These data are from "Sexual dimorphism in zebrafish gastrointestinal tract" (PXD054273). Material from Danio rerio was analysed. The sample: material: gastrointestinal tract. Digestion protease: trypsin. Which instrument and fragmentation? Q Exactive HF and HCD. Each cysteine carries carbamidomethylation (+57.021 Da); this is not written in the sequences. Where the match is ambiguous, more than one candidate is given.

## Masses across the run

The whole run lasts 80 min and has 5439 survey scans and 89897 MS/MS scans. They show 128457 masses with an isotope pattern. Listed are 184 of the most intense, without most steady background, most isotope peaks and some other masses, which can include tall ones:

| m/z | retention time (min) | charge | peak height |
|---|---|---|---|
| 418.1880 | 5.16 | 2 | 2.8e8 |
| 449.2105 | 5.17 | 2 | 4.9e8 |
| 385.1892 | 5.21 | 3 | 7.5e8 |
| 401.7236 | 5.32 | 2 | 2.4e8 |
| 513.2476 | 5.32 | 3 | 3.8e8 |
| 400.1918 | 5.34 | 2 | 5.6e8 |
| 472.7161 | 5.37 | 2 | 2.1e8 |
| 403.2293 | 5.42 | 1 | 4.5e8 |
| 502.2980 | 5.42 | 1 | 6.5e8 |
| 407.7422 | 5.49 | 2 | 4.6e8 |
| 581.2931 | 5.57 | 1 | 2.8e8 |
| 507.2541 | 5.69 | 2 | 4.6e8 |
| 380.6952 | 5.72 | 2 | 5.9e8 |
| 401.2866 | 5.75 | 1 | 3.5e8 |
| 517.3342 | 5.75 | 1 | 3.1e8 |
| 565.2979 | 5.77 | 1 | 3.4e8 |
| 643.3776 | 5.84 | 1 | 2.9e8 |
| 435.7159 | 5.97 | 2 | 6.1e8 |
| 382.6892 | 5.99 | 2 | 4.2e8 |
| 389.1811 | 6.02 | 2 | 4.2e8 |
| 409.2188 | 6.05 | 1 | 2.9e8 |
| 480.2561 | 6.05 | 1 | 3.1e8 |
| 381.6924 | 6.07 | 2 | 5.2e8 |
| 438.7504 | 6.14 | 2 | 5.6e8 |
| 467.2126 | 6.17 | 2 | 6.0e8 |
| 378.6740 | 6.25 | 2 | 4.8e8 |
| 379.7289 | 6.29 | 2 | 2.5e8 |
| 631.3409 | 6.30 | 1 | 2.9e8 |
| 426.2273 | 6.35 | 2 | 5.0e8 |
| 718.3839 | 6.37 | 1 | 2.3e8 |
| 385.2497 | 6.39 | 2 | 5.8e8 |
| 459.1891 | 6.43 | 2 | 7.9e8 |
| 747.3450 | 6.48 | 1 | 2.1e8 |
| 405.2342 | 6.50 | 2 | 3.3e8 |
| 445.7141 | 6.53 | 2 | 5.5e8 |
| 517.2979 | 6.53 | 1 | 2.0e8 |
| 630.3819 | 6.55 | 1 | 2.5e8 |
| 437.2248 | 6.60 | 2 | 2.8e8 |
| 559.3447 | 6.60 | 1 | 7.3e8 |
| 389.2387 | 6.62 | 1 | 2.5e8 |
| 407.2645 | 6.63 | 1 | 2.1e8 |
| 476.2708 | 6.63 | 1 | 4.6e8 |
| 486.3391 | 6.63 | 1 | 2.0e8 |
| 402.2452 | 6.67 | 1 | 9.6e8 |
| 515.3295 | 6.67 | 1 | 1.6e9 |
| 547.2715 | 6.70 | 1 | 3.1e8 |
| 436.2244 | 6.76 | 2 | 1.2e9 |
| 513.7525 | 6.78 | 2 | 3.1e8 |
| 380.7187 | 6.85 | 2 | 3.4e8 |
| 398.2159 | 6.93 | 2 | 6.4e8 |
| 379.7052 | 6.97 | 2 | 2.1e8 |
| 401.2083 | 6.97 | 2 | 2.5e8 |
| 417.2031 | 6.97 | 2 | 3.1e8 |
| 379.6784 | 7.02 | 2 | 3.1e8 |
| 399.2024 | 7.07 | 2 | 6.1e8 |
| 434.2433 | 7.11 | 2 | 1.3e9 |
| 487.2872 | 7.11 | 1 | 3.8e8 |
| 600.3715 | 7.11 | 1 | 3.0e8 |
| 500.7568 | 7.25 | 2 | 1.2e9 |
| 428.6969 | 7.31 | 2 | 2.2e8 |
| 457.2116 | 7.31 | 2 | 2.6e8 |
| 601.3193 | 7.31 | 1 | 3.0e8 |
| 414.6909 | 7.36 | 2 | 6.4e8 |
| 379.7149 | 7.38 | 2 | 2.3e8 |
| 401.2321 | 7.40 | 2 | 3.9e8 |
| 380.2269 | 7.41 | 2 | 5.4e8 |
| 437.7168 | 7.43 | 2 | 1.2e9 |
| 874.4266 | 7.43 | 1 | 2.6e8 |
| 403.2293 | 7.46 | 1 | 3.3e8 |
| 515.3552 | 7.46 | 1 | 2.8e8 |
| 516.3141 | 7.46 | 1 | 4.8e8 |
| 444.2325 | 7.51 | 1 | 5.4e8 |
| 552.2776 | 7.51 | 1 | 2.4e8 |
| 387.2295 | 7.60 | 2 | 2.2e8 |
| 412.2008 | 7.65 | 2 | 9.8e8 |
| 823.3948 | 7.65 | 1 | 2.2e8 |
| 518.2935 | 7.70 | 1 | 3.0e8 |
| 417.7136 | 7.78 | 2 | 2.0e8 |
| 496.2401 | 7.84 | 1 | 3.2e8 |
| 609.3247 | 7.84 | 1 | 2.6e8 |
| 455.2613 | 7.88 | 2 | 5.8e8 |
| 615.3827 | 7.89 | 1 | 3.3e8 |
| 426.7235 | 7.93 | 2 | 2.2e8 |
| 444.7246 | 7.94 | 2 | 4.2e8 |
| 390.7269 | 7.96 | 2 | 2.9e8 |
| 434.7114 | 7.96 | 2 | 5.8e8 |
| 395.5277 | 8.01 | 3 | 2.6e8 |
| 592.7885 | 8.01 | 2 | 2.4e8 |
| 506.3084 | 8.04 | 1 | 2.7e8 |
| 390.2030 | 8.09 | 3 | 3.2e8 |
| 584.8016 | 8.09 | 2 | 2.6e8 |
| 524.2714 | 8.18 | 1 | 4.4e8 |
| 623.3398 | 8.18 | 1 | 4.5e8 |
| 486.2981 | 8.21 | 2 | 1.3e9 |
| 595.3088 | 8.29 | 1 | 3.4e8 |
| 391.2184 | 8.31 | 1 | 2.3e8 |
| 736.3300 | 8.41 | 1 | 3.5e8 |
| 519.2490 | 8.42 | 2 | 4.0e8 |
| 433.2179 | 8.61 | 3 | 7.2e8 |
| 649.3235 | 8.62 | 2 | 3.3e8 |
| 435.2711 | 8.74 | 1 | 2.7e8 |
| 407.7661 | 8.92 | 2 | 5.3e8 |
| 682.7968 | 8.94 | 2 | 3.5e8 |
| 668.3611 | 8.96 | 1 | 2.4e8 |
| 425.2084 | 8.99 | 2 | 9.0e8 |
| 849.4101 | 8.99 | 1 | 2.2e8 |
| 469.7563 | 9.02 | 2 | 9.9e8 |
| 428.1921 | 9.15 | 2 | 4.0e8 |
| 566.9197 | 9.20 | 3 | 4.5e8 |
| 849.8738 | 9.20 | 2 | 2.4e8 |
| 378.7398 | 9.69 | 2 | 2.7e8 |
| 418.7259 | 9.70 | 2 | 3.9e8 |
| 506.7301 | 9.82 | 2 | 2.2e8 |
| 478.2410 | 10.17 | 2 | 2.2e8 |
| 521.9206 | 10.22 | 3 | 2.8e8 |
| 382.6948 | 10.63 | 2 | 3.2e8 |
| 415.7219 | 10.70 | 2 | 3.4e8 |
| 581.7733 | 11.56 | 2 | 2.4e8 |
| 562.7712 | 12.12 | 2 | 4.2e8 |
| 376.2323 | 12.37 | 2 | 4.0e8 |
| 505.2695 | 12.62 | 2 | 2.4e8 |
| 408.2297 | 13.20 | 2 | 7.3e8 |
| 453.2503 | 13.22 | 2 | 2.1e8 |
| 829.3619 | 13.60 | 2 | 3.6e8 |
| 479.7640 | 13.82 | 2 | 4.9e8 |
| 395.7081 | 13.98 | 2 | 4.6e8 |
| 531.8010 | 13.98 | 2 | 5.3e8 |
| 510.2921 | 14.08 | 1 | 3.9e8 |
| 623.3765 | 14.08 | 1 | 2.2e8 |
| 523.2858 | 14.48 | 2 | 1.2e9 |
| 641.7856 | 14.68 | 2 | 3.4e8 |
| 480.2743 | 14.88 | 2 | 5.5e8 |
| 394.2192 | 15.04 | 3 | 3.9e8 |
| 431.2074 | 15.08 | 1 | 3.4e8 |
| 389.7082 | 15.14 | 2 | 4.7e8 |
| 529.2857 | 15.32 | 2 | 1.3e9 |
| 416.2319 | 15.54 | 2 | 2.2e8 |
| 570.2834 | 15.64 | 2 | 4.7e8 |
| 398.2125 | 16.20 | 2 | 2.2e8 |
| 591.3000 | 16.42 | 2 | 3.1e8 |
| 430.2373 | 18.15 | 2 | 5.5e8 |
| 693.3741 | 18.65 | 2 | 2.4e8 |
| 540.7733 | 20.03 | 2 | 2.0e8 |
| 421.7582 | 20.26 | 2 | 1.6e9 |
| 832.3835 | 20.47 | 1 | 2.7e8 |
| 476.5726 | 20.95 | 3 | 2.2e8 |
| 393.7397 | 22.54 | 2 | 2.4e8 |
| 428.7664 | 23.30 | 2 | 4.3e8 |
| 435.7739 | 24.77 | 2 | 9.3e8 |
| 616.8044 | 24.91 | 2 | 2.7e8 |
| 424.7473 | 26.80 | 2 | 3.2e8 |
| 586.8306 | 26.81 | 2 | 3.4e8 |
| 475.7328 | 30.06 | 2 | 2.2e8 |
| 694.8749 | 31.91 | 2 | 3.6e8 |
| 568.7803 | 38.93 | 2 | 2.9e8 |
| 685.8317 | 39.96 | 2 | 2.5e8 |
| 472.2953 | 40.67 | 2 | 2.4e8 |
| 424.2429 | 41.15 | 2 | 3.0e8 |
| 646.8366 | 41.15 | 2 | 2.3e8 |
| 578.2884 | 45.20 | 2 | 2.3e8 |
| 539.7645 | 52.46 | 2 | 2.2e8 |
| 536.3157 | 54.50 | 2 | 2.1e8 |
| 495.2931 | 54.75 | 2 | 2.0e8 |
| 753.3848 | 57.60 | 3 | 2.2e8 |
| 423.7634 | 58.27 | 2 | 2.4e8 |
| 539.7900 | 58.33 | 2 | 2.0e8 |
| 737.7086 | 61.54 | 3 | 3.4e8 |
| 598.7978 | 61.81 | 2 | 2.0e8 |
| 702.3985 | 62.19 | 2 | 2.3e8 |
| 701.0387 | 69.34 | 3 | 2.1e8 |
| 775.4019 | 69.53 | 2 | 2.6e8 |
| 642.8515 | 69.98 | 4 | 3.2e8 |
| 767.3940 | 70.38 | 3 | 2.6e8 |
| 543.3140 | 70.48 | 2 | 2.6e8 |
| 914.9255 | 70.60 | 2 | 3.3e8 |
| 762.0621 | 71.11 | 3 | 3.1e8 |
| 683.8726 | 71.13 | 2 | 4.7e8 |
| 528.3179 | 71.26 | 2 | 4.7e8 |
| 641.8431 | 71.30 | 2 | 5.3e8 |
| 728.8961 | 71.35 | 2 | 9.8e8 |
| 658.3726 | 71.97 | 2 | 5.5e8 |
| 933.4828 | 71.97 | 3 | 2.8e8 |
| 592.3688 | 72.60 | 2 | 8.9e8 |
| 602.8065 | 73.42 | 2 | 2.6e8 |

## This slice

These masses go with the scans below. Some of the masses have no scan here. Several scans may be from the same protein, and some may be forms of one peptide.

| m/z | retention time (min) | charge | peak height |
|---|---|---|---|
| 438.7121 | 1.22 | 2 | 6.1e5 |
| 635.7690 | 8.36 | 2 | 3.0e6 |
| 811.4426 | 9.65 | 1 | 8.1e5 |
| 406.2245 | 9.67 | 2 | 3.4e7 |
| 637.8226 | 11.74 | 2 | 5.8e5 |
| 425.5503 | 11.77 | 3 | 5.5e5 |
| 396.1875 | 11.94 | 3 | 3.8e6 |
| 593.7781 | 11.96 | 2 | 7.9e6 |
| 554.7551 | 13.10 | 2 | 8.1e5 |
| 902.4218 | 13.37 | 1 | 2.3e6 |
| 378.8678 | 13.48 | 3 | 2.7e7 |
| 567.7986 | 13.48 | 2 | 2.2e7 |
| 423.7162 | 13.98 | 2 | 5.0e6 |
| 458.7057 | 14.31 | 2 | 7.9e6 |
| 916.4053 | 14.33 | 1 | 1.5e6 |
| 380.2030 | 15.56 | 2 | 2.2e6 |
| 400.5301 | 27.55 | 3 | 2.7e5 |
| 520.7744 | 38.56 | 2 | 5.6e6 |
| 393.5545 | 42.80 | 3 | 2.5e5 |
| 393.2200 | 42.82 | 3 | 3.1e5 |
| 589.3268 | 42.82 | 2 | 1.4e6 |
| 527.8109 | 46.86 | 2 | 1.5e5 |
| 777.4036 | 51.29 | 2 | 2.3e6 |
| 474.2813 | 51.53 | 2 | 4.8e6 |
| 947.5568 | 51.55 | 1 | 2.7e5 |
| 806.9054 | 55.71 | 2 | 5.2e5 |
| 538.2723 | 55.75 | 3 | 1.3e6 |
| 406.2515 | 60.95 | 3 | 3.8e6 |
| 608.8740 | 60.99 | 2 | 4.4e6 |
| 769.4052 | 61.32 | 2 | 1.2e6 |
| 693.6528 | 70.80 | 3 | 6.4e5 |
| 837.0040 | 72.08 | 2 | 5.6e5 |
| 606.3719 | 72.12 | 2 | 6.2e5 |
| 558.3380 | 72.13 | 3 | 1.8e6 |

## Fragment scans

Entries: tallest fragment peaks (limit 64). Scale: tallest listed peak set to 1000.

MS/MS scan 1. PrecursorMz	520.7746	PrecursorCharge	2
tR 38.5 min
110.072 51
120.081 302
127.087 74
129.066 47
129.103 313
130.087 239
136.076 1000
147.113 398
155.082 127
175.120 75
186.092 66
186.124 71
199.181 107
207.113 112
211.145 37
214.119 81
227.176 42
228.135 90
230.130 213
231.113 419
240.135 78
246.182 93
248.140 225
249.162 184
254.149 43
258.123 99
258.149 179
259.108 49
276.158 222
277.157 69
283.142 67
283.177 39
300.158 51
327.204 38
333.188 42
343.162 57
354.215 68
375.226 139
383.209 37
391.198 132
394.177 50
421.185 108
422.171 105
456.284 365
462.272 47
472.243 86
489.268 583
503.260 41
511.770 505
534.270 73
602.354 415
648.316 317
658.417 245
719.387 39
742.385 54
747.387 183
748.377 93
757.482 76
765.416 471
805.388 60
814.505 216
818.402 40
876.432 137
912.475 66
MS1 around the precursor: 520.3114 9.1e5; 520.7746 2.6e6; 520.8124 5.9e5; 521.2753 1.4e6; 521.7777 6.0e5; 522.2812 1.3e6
Fragment annotation:
- 147.113: y1
- 276.158: y2
- 375.226: y3
- 489.268: y4
- 602.354: y5
- 765.416: y6
- 383.209: y6++
- 912.475: y7
- 129.103: y1-H2O
- 130.087: y1-NH3
- 258.149: y2-H2O
- 472.243: y4-NH3
- 258.123: b2-H2O
- 259.108: b2-NH3
- 421.185: b3-H2O
- 422.171: b3-NH3
- 534.270: b4-H2O
- 648.316: b5-H2O
- 747.387: b6-H2O
- 748.377: b6-NH3
- 876.432: b7-H2O
- 248.140: a2
- 511.770: precursor-H2O++
- 186.124: internal NV-CO
- 214.119: internal NV
- 228.135: internal IN
- 249.162: internal YI-CO
- 277.157: internal YI
- 327.204: internal INV
- 343.162: internal NVE
- 391.198: internal YIN
- 120.081: imm(F)
- 136.076: imm(Y)
Candidates, best first:
  QFYINVEK - 0.99
Protein: RNA helicase (eif4a1b, Q7ZU67)

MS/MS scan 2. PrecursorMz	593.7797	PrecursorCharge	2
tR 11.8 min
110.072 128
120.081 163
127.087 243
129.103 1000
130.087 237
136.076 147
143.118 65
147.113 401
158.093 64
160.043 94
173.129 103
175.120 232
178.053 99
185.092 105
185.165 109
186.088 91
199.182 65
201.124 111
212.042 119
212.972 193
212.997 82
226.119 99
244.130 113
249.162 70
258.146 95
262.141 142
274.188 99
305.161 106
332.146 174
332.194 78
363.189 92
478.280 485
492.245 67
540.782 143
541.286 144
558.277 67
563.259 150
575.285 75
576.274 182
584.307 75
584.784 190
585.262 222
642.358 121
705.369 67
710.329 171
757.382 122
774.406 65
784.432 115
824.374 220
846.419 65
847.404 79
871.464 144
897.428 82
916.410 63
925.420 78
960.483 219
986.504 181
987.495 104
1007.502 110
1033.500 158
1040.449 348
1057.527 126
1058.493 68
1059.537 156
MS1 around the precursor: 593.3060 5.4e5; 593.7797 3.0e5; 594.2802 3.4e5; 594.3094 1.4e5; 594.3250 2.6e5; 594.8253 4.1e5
Fragment annotation:
- 147.113: y1
- 262.141: y2
- 363.189: y3
- 916.410: y7
- 563.259: b4
- 710.329: b5
- 824.374: b6
- 925.420: b7
- 1040.449: b8
- 129.103: y1-H2O
- 130.087: y1-NH3
- 244.130: y2-H2O
- 897.428: a7
- 585.262: precursor-NH3++
- 120.081: imm(F)
- 136.076: imm(Y)
Candidates, best first:
  NRYEFNTDK - 0.99
Protein: Neutral ceramidase (asah2, Q5W7F1)

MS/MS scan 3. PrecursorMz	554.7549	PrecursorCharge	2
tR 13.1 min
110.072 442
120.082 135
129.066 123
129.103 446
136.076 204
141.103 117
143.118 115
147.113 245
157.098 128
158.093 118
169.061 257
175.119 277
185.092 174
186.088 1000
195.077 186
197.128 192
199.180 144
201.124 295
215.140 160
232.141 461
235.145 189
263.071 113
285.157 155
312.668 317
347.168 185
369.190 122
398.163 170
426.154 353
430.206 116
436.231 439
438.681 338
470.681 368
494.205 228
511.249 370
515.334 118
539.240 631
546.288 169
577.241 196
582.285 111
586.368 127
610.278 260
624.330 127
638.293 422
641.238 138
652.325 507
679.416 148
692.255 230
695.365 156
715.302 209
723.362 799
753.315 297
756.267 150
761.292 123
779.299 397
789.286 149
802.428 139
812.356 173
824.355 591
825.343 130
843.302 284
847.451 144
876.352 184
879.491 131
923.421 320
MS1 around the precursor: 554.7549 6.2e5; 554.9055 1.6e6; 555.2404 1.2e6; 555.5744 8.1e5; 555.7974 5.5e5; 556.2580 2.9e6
Fragment annotation:
- 175.119: y1
- 436.231: y3
- 638.293: y5
- 753.315: y6
- 824.355: y7
- 923.421: y8
- 186.088: b2
- 285.157: b3
- 169.061: b2-NH3
- 158.093: a2
- 120.082: imm(F)
Candidates, best first:
  GQVADSN[+0.9840]FNR - 0.95
Protein: Neutral ceramidase (asah2, Q5W7F1)

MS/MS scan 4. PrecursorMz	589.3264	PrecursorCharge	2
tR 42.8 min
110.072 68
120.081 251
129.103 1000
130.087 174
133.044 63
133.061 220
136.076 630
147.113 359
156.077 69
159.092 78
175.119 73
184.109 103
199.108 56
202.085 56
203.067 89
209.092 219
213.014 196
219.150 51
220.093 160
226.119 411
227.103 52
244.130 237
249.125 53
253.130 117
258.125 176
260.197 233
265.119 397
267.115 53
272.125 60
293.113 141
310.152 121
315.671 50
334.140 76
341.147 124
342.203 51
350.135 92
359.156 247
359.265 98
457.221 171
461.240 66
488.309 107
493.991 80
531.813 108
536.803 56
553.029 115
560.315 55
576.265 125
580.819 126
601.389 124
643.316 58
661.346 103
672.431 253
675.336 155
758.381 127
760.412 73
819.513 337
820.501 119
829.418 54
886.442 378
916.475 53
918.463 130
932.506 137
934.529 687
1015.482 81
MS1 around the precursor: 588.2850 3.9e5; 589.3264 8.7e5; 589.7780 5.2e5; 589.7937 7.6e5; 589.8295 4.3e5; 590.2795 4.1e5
Fragment annotation:
- 147.113: y1
- 260.197: y2
- 359.265: y3
- 488.309: y4
- 601.389: y5
- 672.431: y6
- 819.513: y7
- 934.529: y8
- 531.813: y9++
- 244.130: b2
- 359.156: b3
- 918.463: b8
- 129.103: y1-H2O
- 130.087: y1-NH3
- 226.119: b2-H2O
- 227.103: b2-NH3
- 341.147: b3-H2O
- 580.819: precursor-NH3++
- 334.140: internal DFA
- 342.203: internal IEV
- 461.240: internal FAIE
- 120.081: imm(F)
Candidates, best first:
  DKDFAIEVIK - 0.99
Protein: a variant or close relative of inorganic diphosphatase (ppa1b, Q568N9)

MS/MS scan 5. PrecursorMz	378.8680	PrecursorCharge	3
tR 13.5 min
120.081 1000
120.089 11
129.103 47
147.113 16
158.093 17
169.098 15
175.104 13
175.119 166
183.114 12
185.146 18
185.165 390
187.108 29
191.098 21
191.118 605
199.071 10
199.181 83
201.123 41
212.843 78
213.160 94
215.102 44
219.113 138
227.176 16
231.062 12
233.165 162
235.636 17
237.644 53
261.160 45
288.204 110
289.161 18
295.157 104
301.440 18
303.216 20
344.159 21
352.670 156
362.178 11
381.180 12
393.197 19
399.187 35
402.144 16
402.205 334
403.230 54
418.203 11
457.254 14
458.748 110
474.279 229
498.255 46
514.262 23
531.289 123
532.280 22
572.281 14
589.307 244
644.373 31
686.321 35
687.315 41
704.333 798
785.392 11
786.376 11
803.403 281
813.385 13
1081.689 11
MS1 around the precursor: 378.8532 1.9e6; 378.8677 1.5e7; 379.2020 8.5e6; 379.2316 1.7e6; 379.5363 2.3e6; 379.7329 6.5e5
Fragment annotation:
- 175.119: y1
- 303.216: y2
- 474.279: y4
- 237.644: y4++
- 589.307: y5
- 295.157: y5++
- 704.333: y6
- 352.670: y6++
- 803.403: y7
- 402.205: y7++
- 458.748: y8++
- 532.280: y9++
- 219.113: b2
- 158.093: y1-NH3
- 457.254: y4-NH3
- 572.281: y5-NH3
- 686.321: y6-H2O
- 344.159: y6-NH3++
- 785.392: y7-H2O
- 786.376: y7-NH3
- 393.197: y7-H2O++
- 191.118: a2
- 185.165: internal IV-CO
- 187.108: internal VD-CO
- 213.160: internal IV
- 215.102: internal VD
- 231.062: internal DD
- 233.165: internal FI-CO
- 261.160: internal FI
- 120.081: imm(F)
Candidates, best first:
  AFIVDDGNKR - 0.99
Protein: Neutral ceramidase (asah2, Q5W7F1)

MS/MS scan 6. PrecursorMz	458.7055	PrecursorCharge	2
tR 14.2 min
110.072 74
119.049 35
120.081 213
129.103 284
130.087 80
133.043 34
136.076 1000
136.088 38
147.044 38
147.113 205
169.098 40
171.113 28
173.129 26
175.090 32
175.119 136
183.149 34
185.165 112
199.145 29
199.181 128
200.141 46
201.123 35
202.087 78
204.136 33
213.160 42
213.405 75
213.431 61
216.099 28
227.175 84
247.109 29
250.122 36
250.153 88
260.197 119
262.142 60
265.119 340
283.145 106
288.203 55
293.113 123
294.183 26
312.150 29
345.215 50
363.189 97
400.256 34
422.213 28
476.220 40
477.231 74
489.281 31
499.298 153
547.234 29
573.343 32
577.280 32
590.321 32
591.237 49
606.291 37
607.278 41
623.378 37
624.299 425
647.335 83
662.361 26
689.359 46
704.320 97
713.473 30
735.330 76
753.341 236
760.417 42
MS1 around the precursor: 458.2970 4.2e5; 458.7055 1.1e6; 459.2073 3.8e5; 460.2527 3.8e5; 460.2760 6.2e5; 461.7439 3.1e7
Against scan 2, the neutral mass is about 270.15 Da lighter. Shared peaks include that scan's y1, y2 and y3. Moved by the same mass: that scan's b4 to 293.113 (b2 here).
Fragment annotation:
- 147.113: y1
- 262.142: y2
- 363.189: y3
- 477.231: y4
- 624.299: y5
- 753.341: y6
- 293.113: b2
- 129.103: y1-H2O
- 130.087: y1-NH3
- 606.291: y5-H2O
- 607.278: y5-NH3
- 735.330: y6-H2O
- 265.119: a2
- 216.099: internal NT
- 120.081: imm(F)
- 136.076: imm(Y)
Candidates, best first:
  YEFNTDK - 0.99
Protein: Neutral ceramidase (asah2, Q5W7F1)

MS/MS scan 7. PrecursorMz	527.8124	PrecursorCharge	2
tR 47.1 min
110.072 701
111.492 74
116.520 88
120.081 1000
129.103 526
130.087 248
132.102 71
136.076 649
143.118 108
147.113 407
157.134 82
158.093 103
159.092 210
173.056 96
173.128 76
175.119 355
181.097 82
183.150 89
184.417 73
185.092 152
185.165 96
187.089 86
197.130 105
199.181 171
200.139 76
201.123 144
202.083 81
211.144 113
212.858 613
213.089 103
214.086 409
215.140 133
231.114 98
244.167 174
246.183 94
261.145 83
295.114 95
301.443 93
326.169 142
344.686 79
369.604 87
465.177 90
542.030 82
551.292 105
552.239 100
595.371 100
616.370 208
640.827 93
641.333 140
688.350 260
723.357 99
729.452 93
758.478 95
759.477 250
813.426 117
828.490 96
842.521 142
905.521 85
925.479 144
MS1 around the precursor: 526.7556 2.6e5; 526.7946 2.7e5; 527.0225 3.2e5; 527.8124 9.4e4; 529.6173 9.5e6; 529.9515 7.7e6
Fragment annotation:
- 147.113: y1
- 244.167: y2
- 616.370: y6
- 729.452: y7
- 842.521: y8
- 213.089: b2
- 326.169: b3
- 129.103: y1-H2O
- 130.087: y1-NH3
- 185.092: a2
Candidates, best first:
  DPLLATISPK - 0.98
Protein: Guanine nucleotide-binding protein subunit gamma (si:ch211-286b5.5, R4GE45)

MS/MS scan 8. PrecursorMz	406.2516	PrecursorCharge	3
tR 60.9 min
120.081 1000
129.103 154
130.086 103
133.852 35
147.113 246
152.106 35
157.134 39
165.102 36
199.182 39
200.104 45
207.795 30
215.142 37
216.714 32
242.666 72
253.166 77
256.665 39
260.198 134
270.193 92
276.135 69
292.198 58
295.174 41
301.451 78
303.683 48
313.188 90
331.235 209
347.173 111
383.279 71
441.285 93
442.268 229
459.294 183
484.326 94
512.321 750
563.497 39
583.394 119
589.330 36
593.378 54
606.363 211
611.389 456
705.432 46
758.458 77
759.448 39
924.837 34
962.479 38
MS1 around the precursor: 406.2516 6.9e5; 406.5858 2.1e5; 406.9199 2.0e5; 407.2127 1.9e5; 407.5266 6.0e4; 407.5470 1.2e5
Fragment annotation:
- 147.113: y1
- 260.198: y2
- 331.235: y3
- 459.294: y4
- 606.363: y5
- 303.683: y5++
- 705.432: y6
- 270.193: b2
- 383.279: b3
- 512.321: b4
- 256.665: b4++
- 611.389: b5
- 758.458: b6
- 129.103: y1-H2O
- 130.086: y1-NH3
- 441.285: y4-H2O
- 442.268: y4-NH3
- 295.174: y5-NH3++
- 253.166: b2-NH3
- 593.378: b5-H2O
- 484.326: a4
- 583.394: a5
- 200.104: internal QA
- 276.135: internal FQ
- 313.188: internal QAL
- 347.173: internal FQA
- 120.081: imm(F)
Candidates, best first:
  LRLEVFQALK - 0.99
Protein: Neutral ceramidase (asah2, Q5W7F1)

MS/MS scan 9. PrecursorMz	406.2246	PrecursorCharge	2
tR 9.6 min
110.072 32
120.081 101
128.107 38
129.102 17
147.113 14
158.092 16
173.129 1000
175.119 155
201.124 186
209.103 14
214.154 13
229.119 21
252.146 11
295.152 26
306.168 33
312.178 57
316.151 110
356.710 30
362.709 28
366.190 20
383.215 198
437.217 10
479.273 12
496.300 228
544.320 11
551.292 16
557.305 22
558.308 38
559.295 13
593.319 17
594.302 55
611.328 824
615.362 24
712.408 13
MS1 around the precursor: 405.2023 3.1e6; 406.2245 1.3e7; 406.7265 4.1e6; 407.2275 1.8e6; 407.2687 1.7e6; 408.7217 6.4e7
Fragment annotation:
- 175.119: y1
- 312.178: y2
- 383.215: y3
- 496.300: y4
- 611.328: y5
- 306.168: y5++
- 362.709: y6++
- 201.124: b2
- 316.151: b3
- 158.092: y1-NH3
- 295.152: y2-NH3
- 366.190: y3-NH3
- 479.273: y4-NH3
- 593.319: y5-H2O
- 594.302: y5-NH3
- 173.129: a2
- 209.103: internal AH
- 229.119: internal ID
- 437.217: internal DIAH
- 110.072: imm(H)
Candidates, best first:
  SIDIAHR - 0.99
Protein: Neutral ceramidase (asah2, Q5W7F1)

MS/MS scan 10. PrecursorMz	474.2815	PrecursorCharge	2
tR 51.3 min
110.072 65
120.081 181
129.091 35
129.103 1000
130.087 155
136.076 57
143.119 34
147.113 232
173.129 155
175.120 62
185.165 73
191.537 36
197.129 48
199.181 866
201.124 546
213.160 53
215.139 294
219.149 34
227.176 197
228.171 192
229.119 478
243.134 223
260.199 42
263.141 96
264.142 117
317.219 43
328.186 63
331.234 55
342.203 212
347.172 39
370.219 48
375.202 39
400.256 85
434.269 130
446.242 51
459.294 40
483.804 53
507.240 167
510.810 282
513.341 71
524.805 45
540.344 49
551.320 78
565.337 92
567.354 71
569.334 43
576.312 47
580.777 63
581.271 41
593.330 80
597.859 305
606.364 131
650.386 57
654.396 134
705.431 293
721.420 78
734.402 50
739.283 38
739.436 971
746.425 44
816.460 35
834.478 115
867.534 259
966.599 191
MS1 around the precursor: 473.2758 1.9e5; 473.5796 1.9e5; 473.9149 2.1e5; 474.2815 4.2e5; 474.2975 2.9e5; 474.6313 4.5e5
Compared with scan 8, the neutral mass is about 269.18 Da lighter. Recurring here: scan 8's y1, y2, y3, y4, y5 and y6. Moved by the same mass: that scan's b4 to 243.134 (b2 here), b5 to 342.203 (b3 here).
Fragment annotation:
- 147.113: y1
- 260.199: y2
- 331.234: y3
- 459.294: y4
- 606.364: y5
- 705.431: y6
- 834.478: y7
- 243.134: b2
- 342.203: b3
- 129.103: y1-H2O
- 130.087: y1-NH3
- 816.460: y7-H2O
- 215.139: a2
- 347.172: internal FQA
- 375.202: internal VFQ
- 446.242: internal VFQA
- 120.081: imm(F)
Candidates, best first:
  LEVFQALK - 0.99
Protein: Neutral ceramidase (asah2, Q5W7F1)

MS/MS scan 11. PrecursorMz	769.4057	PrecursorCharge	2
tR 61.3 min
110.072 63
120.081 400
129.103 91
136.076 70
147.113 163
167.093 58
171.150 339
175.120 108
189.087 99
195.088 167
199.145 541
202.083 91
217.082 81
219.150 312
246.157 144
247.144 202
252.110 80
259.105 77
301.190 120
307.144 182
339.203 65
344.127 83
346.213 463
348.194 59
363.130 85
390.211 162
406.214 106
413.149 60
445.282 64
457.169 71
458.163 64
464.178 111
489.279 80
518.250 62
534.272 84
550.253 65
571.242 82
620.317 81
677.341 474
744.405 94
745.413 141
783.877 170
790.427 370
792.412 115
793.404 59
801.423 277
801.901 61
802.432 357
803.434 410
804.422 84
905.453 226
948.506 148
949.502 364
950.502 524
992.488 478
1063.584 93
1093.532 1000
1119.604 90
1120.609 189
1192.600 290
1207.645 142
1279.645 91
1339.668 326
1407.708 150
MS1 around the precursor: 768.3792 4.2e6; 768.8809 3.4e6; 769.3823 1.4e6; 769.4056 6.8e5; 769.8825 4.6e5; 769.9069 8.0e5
Fragment annotation:
- 175.120: y1
- 390.211: y3
- 489.279: y4
- 620.317: y5
- 677.341: y6
- 790.427: y7
- 905.453: y8
- 992.488: y9
- 1093.532: y10
- 1192.600: y11
- 1339.668: y12
- 199.145: b2
- 346.213: b3
- 445.282: b4
- 171.150: a2
- 189.087: internal TS
- 219.150: internal VF-CO
- 247.144: internal VF
- 348.194: internal FVT
- 120.081: imm(F)
Candidates, best first:
  VVFVTSDIGMVSQR - 0.99
Protein: Neutral ceramidase (asah2, Q5W7F1)
Probably mixed in: DTNSGLFGPIQVCK [z=2] - y1 147.113, b2 217.082, y2 307.144, y3 406.214, y4 534.272, y6 744.405, y8 948.506

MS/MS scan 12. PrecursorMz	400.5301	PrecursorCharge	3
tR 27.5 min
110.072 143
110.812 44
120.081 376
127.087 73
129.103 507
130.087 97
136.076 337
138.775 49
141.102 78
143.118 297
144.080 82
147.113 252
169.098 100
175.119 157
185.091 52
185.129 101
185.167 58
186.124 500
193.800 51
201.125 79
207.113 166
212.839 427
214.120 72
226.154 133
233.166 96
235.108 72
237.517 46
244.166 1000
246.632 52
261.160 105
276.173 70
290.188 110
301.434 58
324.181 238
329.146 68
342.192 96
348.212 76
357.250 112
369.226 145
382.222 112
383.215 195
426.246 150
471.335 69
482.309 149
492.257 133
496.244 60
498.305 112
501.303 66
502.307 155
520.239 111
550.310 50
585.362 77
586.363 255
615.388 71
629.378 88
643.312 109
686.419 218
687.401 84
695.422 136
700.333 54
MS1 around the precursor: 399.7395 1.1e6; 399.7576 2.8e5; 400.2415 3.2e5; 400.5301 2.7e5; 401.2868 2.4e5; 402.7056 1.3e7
Fragment annotation:
- 147.113: y1
- 244.166: y2
- 357.250: y3
- 276.173: b2
- 520.239: b4
- 129.103: y1-H2O
- 130.087: y1-NH3
- 226.154: y2-H2O
- 120.081: imm(F)
- 136.076: imm(Y)
Candidates, best first:
  KFEDYCIPK - 0.80
Protein: Cadherin-17 precursor (cdh17, A0AB13A8W0), if the peptide is right

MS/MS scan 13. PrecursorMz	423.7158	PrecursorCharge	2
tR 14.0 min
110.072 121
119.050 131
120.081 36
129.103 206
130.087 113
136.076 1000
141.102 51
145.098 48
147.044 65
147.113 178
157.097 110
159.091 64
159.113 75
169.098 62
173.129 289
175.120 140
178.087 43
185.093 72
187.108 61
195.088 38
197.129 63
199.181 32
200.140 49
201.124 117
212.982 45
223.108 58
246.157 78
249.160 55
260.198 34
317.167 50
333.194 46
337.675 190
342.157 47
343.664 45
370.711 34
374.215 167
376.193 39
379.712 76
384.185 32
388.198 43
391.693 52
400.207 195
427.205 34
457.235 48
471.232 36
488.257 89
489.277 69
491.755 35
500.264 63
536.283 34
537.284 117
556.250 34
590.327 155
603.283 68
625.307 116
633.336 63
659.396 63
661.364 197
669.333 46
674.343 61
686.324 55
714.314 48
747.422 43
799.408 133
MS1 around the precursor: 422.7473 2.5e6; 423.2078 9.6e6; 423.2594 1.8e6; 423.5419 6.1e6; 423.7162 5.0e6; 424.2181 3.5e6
Fragment annotation:
- 147.113: y1
- 333.194: y2
- 537.284: y4
- 674.343: y5
- 337.675: y5++
- 388.198: y6++
- 129.103: y1-H2O
- 130.087: y1-NH3
- 145.098: a2
- 110.072: imm(H)
- 120.081: imm(F)
- 159.091: imm(W)
Candidates, best first:
  ATHGFWK - 0.99
Protein: inorganic diphosphatase (ppa1b, Q568N9)

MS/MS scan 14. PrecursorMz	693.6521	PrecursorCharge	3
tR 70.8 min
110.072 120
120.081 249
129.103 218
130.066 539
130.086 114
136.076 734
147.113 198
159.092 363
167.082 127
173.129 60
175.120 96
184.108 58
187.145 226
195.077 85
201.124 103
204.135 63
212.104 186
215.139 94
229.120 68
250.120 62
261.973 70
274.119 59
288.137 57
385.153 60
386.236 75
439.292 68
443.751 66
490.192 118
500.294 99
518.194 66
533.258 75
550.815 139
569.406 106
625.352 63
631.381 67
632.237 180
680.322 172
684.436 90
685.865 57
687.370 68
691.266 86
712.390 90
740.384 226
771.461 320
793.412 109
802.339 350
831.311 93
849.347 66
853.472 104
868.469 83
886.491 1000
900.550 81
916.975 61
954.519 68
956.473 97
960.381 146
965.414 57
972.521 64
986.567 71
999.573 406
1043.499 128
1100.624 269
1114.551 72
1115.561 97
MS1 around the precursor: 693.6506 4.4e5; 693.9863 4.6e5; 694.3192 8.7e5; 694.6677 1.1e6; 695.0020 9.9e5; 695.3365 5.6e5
Fragment annotation:
- 147.113: y1
- 533.258: y4
- 680.322: y5
- 793.412: y6
- 956.473: y7
- 1043.499: y8
- 1114.551: y9
- 518.194: b5
- 632.237: b6
- 802.339: b8
- 965.414: b9
- 129.103: y1-H2O
- 130.086: y1-NH3
- 130.066: y2-NH3++
- 385.153: b4-H2O
- 288.137: a3
- 120.081: imm(F)
- 136.076: imm(Y)
- 1115.561: y9 M+1
Candidates, best first:
  M[+15.9949]VS[-18.0106]SDNLGYASYIFEQEK - 0.35
  M[+15.9949]VSS[-18.0106]DNLGYASYIFEQEK - 0.35
  M[+15.9949]VSSD[-18.0106]NLGYASYIFEQEK - 0.15
The site of the modification is ambiguous.
Protein: Neutral ceramidase (asah2, Q5W7F1)

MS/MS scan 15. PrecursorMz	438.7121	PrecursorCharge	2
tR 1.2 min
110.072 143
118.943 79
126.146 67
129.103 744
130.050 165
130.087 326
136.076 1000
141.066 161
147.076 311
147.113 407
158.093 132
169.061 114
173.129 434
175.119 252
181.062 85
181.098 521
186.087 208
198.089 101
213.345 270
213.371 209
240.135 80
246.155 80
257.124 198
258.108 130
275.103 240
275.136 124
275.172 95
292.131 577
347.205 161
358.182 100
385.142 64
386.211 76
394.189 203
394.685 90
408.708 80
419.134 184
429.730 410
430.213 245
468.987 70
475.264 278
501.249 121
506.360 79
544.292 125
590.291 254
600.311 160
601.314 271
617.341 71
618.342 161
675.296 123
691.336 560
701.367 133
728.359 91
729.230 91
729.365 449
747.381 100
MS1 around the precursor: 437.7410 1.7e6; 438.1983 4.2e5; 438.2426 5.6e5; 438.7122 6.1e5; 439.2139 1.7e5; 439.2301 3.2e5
Fragment annotation:
- 175.119: y1
- 246.155: y2
- 347.205: y3
- 475.264: y4
- 590.291: y5
- 691.336: y6
- 186.087: b2
- 394.189: y7-H2O++
- 394.685: y7-NH3++
- 169.061: b2-NH3
- 385.142: b4-NH3
- 158.093: a2
Candidates, best first:
  ANTDQTAR - 0.99
Protein: Neutral ceramidase (asah2, Q5W7F1)

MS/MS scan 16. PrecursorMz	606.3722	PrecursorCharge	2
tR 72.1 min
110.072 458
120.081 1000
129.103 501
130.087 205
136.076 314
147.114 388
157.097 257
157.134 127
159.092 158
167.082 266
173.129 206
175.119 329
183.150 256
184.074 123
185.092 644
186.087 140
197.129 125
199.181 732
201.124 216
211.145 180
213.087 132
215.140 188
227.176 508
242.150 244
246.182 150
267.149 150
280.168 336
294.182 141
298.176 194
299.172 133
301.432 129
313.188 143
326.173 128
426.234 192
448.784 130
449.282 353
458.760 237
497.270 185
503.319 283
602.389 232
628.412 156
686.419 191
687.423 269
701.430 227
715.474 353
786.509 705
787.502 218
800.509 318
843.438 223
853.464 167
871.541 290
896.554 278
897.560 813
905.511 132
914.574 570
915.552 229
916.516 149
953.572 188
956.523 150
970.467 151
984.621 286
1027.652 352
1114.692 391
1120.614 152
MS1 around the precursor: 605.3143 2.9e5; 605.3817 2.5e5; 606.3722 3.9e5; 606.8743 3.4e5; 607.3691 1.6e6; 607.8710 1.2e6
Fragment annotation:
- 147.114: y1
- 246.182: y2
- 503.319: y5
- 602.389: y6
- 715.474: y7
- 786.509: y8
- 914.574: y9
- 1027.652: y10
- 1114.692: y11
- 185.092: b2
- 298.176: b3
- 426.234: b4
- 497.270: b5
- 129.103: y1-H2O
- 130.087: y1-NH3
- 896.554: y9-H2O
- 448.784: y9-H2O++
- 449.282: y9-NH3++
- 167.082: b2-H2O
- 280.168: b3-H2O
- 157.097: a2
- 313.188: internal IQA
Candidates, best first:
  PSIQAIVSGIVK - 0.99
Protein: Neutral ceramidase (asah2, Q5W7F1)

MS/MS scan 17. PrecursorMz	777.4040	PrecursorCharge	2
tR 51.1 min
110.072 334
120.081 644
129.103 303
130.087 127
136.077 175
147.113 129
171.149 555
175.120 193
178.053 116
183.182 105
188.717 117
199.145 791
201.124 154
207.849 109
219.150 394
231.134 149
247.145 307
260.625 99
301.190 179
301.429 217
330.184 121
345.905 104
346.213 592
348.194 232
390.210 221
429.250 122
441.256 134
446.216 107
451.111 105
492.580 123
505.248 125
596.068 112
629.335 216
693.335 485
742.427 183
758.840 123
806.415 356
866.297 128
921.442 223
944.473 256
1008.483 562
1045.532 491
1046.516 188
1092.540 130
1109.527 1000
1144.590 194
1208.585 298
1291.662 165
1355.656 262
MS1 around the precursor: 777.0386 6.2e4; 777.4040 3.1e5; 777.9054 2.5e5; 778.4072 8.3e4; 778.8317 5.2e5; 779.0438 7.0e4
Relative to scan 11, this peptide measures about 16.00 Da heavier. Shared peaks include that scan's b2, b3, y1 and y3. Moved by the same mass: scan 11's y6 to 693.335, y7 to 806.415, y8 to 921.442, y9 to 1008.483, y10 to 1109.527.
Fragment annotation:
- 175.120: y1
- 390.210: y3
- 693.335: y6
- 806.415: y7
- 921.442: y8
- 1008.483: y9
- 1109.527: y10
- 1208.585: y11
- 1355.656: y12
- 199.145: b2
- 346.213: b3
- 629.335: y6-CH4SO
- 1045.532: y10-CH4SO
- 1144.590: y11-CH4SO
- 1291.662: y12-CH4SO
- 171.149: a2
- 201.124: internal VT
- 219.150: internal VF-CO
- 247.145: internal VF
- 330.184: internal FVT-H2O
- 348.194: internal FVT
- 120.081: imm(F)
Candidates, best first:
  VVFVTSDIGM[+15.9949]VSQR - 0.99
Protein: Neutral ceramidase (asah2, Q5W7F1)

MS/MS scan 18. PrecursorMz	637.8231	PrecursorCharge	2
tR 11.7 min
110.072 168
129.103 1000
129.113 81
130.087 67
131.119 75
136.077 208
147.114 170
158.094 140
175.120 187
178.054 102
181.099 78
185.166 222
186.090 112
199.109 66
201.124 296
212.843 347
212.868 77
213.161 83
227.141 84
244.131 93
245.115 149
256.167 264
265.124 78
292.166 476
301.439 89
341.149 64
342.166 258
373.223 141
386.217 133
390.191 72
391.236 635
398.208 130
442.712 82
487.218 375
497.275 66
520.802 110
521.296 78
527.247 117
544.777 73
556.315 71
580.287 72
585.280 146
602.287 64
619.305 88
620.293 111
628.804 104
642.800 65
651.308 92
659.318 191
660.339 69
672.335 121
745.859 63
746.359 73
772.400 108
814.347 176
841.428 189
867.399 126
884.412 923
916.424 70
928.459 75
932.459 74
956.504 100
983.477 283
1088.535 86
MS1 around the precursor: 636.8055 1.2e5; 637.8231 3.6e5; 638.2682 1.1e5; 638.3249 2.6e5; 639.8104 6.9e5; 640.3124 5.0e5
Fragment annotation:
- 487.218: y4
- 672.335: y6
- 884.412: y8
- 442.712: y8++
- 983.477: y9
- 292.166: b2
- 391.236: b3
- 660.339: b6
- 867.399: y8-NH3
- 373.223: b3-H2O
- 341.149: internal PEN
- 398.208: internal PDGK
- 136.077: imm(Y)
Candidates, best first:
  YKVPDGKPENQ - 0.98
Protein: inorganic diphosphatase (ppa1b, Q568N9)

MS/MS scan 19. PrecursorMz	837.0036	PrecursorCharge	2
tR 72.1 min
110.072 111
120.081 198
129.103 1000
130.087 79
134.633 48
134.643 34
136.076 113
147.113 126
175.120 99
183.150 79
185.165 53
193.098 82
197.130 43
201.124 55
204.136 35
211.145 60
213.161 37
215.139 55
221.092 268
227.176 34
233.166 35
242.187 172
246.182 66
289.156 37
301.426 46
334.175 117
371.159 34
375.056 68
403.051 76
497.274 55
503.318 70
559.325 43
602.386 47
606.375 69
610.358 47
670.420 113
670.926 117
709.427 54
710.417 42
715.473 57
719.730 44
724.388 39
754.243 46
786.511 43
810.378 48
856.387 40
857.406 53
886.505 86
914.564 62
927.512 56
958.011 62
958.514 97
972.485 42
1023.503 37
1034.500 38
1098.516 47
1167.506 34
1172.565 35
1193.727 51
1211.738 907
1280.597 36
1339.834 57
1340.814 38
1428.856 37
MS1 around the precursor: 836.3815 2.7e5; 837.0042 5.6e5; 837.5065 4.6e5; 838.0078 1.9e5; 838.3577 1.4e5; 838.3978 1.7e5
Compared with scan 16, this peptide measures about 461.26 Da heavier. Shared peaks include scan 16's y1, y2, y5, y6, y7, y8 and y9.
Fragment annotation:
- 147.113: y1
- 246.182: y2
- 503.318: y5
- 602.386: y6
- 715.473: y7
- 786.511: y8
- 914.564: y9
- 1211.738: y12
- 606.375: y12++
- 1339.834: y13
- 670.420: y13++
- 221.092: b2
- 334.175: b3
- 559.325: b5
- 129.103: y1-H2O
- 130.087: y1-NH3
- 1193.727: y12-H2O
- 193.098: a2
- 497.274: internal PSIQA
- 610.358: internal PSIQAI
- 136.076: imm(Y)
- 670.926: y13++ M+1
Candidates, best first:
  GYIKPSIQAIVSGIVK - 0.99
Protein: Neutral ceramidase (asah2, Q5W7F1)

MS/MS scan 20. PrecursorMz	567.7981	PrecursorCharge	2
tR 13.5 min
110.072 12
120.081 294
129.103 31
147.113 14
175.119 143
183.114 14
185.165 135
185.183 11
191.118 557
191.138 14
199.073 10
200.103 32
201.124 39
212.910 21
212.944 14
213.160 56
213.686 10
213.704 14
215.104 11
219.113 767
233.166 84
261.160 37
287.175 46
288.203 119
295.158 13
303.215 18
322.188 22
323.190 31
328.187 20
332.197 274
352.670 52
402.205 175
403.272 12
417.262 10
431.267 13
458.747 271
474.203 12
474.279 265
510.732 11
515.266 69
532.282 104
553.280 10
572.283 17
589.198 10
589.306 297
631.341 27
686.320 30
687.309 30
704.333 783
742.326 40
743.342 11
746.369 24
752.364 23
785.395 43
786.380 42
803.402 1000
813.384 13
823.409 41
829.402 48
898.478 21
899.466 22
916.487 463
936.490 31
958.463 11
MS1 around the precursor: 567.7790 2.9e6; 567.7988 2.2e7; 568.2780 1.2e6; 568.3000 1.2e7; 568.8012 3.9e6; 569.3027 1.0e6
The same neutral mass as scan 5, at another charge and at about the same time. Shared peaks include scan 5's y5, y5++, y6, y6++, y7, y7++, y8++ and y9++.
Fragment annotation:
- 175.119: y1
- 303.215: y2
- 417.262: y3
- 474.279: y4
- 589.306: y5
- 295.158: y5++
- 704.333: y6
- 352.670: y6++
- 803.402: y7
- 402.205: y7++
- 916.487: y8
- 458.747: y8++
- 532.282: y9++
- 219.113: b2
- 332.197: b3
- 431.267: b4
- 572.283: y5-NH3
- 686.320: y6-H2O
- 687.309: y6-NH3
- 785.395: y7-H2O
- 786.380: y7-NH3
- 898.478: y8-H2O
- 899.466: y8-NH3
- 191.118: a2
- 403.272: a4
- 185.165: internal IV-CO
- 213.160: internal IV
- 215.104: internal VD
- 233.166: internal FI-CO
- 261.160: internal FI
- 328.187: internal IVD
- 120.081: imm(F)
Candidates, best first:
  AFIVDDGNKR - 0.99
Protein: Neutral ceramidase (asah2, Q5W7F1)

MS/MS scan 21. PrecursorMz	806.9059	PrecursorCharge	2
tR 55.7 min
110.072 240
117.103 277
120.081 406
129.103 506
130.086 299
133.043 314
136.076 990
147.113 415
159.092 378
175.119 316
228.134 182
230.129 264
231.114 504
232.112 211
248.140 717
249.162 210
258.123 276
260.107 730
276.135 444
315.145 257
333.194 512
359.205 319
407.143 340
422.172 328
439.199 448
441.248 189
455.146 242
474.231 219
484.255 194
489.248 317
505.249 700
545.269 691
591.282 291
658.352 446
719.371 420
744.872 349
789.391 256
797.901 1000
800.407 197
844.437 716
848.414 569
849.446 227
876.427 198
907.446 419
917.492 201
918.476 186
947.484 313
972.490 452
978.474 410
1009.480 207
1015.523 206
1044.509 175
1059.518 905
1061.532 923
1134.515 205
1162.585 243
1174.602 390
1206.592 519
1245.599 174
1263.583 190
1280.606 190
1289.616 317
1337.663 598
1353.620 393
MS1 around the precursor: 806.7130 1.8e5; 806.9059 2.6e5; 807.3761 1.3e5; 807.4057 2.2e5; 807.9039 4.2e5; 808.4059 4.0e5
Relative to scan 1, the neutral mass is about 572.26 Da heavier. The peaks in common include scan 1's y1. Shifted by that mass: scan 1's y2 to 848.414 (y6 here), y3 to 947.484 (y7 here), y4 to 1061.532 (y8 here), y5 to 1174.602 (y9 here), y6 to 1337.663 (y10 here).
Fragment annotation:
- 147.113: y1
- 333.194: y2
- 591.282: y4
- 719.371: y5
- 848.414: y6
- 947.484: y7
- 1061.532: y8
- 1174.602: y9
- 1337.663: y10
- 276.135: b2
- 439.199: b3
- 1280.606: b10
- 129.103: y1-H2O
- 130.086: y1-NH3
- 1044.509: y8-NH3
- 258.123: b2-H2O
- 422.172: b3-NH3
- 876.427: b7-H2O
- 1263.583: b10-NH3
- 248.140: a2
- 797.901: precursor-H2O++
- 228.134: internal IN
- 120.081: imm(F)
- 136.076: imm(Y)
- 159.092: imm(W)
Candidates, best first:
  QFYINVEKEEWK - 0.99
Protein: RNA helicase (eif4a1b, Q7ZU67)

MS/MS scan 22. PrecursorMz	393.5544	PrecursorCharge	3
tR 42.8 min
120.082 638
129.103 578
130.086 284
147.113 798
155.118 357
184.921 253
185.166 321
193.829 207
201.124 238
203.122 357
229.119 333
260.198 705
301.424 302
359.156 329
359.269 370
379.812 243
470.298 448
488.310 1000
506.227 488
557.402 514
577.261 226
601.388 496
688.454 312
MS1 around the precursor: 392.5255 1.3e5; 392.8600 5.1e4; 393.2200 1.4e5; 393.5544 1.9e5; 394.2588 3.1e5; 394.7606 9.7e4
Fragment annotation:
- 147.113: y1
- 260.198: y2
- 359.269: y3
- 488.310: y4
- 601.388: y5
- 359.156: b3
- 506.227: b4
- 577.261: b5
- 129.103: y1-H2O
- 130.086: y1-NH3
- 470.298: y4-H2O
- 201.124: internal EV-CO
- 229.119: internal EV
- 120.082: imm(F)
Candidates, best first:
  DKDFAIEVIK isolated at M+1 - 0.99
Protein: a variant or close relative of inorganic diphosphatase (ppa1b, Q568N9)

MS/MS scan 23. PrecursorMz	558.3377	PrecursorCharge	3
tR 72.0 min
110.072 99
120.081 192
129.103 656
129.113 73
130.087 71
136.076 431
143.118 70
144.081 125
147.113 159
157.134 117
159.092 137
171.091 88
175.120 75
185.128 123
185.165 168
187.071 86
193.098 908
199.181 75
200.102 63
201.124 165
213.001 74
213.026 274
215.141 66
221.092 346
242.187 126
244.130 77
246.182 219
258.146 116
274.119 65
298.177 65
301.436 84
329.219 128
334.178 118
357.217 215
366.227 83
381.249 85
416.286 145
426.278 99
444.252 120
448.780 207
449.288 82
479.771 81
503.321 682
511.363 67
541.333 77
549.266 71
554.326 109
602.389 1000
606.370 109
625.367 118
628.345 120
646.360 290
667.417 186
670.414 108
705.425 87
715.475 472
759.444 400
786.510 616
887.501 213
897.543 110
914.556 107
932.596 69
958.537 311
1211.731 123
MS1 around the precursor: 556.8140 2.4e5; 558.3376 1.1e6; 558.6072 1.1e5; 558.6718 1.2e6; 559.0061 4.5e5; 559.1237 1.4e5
The same neutral mass as scan 19, in a different charge state and at about the same time. Shared peaks include that scan's y5, y6, y7, y8, y9, y12, y12++ and y13++.
Fragment annotation:
- 147.113: y1
- 246.182: y2
- 416.286: y4
- 503.321: y5
- 602.389: y6
- 715.475: y7
- 786.510: y8
- 914.556: y9
- 1211.731: y12
- 606.370: y12++
- 670.414: y13++
- 221.092: b2
- 334.178: b3
- 646.360: b6
- 759.444: b7
- 887.501: b8
- 444.252: b8++
- 958.537: b9
- 479.771: b9++
- 129.103: y1-H2O
- 130.087: y1-NH3
- 897.543: y9-NH3
- 448.780: y9-H2O++
- 628.345: b6-H2O
- 705.425: b14-H2O++
- 193.098: a2
- 157.134: internal AI-CO
- 185.128: internal AI
- 200.102: internal QA
- 201.124: internal SI
- 242.187: internal IK
- 244.130: internal VSG
- 258.146: internal SGI
- 298.177: internal PSI
- 357.217: internal IVSG
- 136.076: imm(Y)
Candidates, best first:
  GYIKPSIQAIVSGIVK - 0.99
Protein: Neutral ceramidase (asah2, Q5W7F1)

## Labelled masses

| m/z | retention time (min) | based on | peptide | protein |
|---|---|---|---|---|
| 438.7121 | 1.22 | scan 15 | ANTDQTAR | asah2 |
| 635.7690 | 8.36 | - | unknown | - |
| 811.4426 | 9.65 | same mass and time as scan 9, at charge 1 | SIDIAHR | asah2 |
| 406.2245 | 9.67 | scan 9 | SIDIAHR | asah2 |
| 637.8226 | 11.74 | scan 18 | YKVPDGKPENQ | ppa1b |
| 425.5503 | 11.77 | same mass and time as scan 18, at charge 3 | YKVPDGKPENQ | ppa1b |
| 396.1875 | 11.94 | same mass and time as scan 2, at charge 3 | NRYEFNTDK | asah2 |
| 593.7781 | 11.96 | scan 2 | NRYEFNTDK | asah2 |
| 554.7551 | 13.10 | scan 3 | GQVADSN[+0.9840]FNR | asah2 |
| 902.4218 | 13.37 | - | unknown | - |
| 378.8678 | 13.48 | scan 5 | AFIVDDGNKR | asah2 |
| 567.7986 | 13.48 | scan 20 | AFIVDDGNKR | asah2 |
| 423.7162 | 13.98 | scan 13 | ATHGFWK | ppa1b |
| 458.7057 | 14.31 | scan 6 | YEFNTDK | asah2 |
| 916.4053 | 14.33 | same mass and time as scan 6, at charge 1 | YEFNTDK | asah2 |
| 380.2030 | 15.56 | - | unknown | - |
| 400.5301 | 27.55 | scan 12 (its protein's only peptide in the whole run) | KFEDYCIPK (uncertain) | cdh17, if the peptide is right (rests on one peptide) |
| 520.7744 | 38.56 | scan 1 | QFYINVEK | eif4a1b |
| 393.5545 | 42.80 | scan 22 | DKDFAIEVIK isolated at M+1 | a variant or close relative of ppa1b |
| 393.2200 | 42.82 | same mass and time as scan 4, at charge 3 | DKDFAIEVIK | a variant or close relative of ppa1b |
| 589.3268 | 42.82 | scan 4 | DKDFAIEVIK | a variant or close relative of ppa1b |
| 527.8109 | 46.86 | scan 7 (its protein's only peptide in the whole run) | DPLLATISPK | si:ch211-286b5.5 (rests on one peptide) |
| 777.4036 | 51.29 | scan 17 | VVFVTSDIGM[+15.9949]VSQR | asah2 |
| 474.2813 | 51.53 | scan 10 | LEVFQALK | asah2 |
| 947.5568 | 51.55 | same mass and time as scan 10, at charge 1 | LEVFQALK | asah2 |
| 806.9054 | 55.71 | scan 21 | QFYINVEKEEWK | eif4a1b |
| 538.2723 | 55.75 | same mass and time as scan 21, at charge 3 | QFYINVEKEEWK | eif4a1b |
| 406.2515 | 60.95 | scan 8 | LRLEVFQALK | asah2 |
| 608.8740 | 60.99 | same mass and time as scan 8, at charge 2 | LRLEVFQALK | asah2 |
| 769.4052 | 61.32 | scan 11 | VVFVTSDIGMVSQR | asah2 |
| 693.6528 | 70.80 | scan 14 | M[+15.9949]VS[-18.0106]SDNLGYASYIFEQEK (site uncertain) | asah2 |
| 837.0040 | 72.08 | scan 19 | GYIKPSIQAIVSGIVK | asah2 |
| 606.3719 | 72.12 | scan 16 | PSIQAIVSGIVK | asah2 |
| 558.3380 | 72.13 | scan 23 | GYIKPSIQAIVSGIVK | asah2 |

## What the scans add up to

- Scans 1 and 21: 2 peptides of RNA helicase (eif4a1b, Q7ZU67). These scans cover residues 248-259 of its 406 residues.
- Scans 2, 3, 5, 6, 8, 9, 10, 11, 14, 15, 16, 17, 19, 20 and 23: 12 peptides of Neutral ceramidase (asah2, Q5W7F1). These scans cover residues 83-90, 100-133, 171-193, 205-214, 228-236 and 270-287 of its 743 residues.
- Scans 4, 13, 18 and 22: 3 peptides of inorganic diphosphatase (ppa1b, Q568N9) or of its close relatives.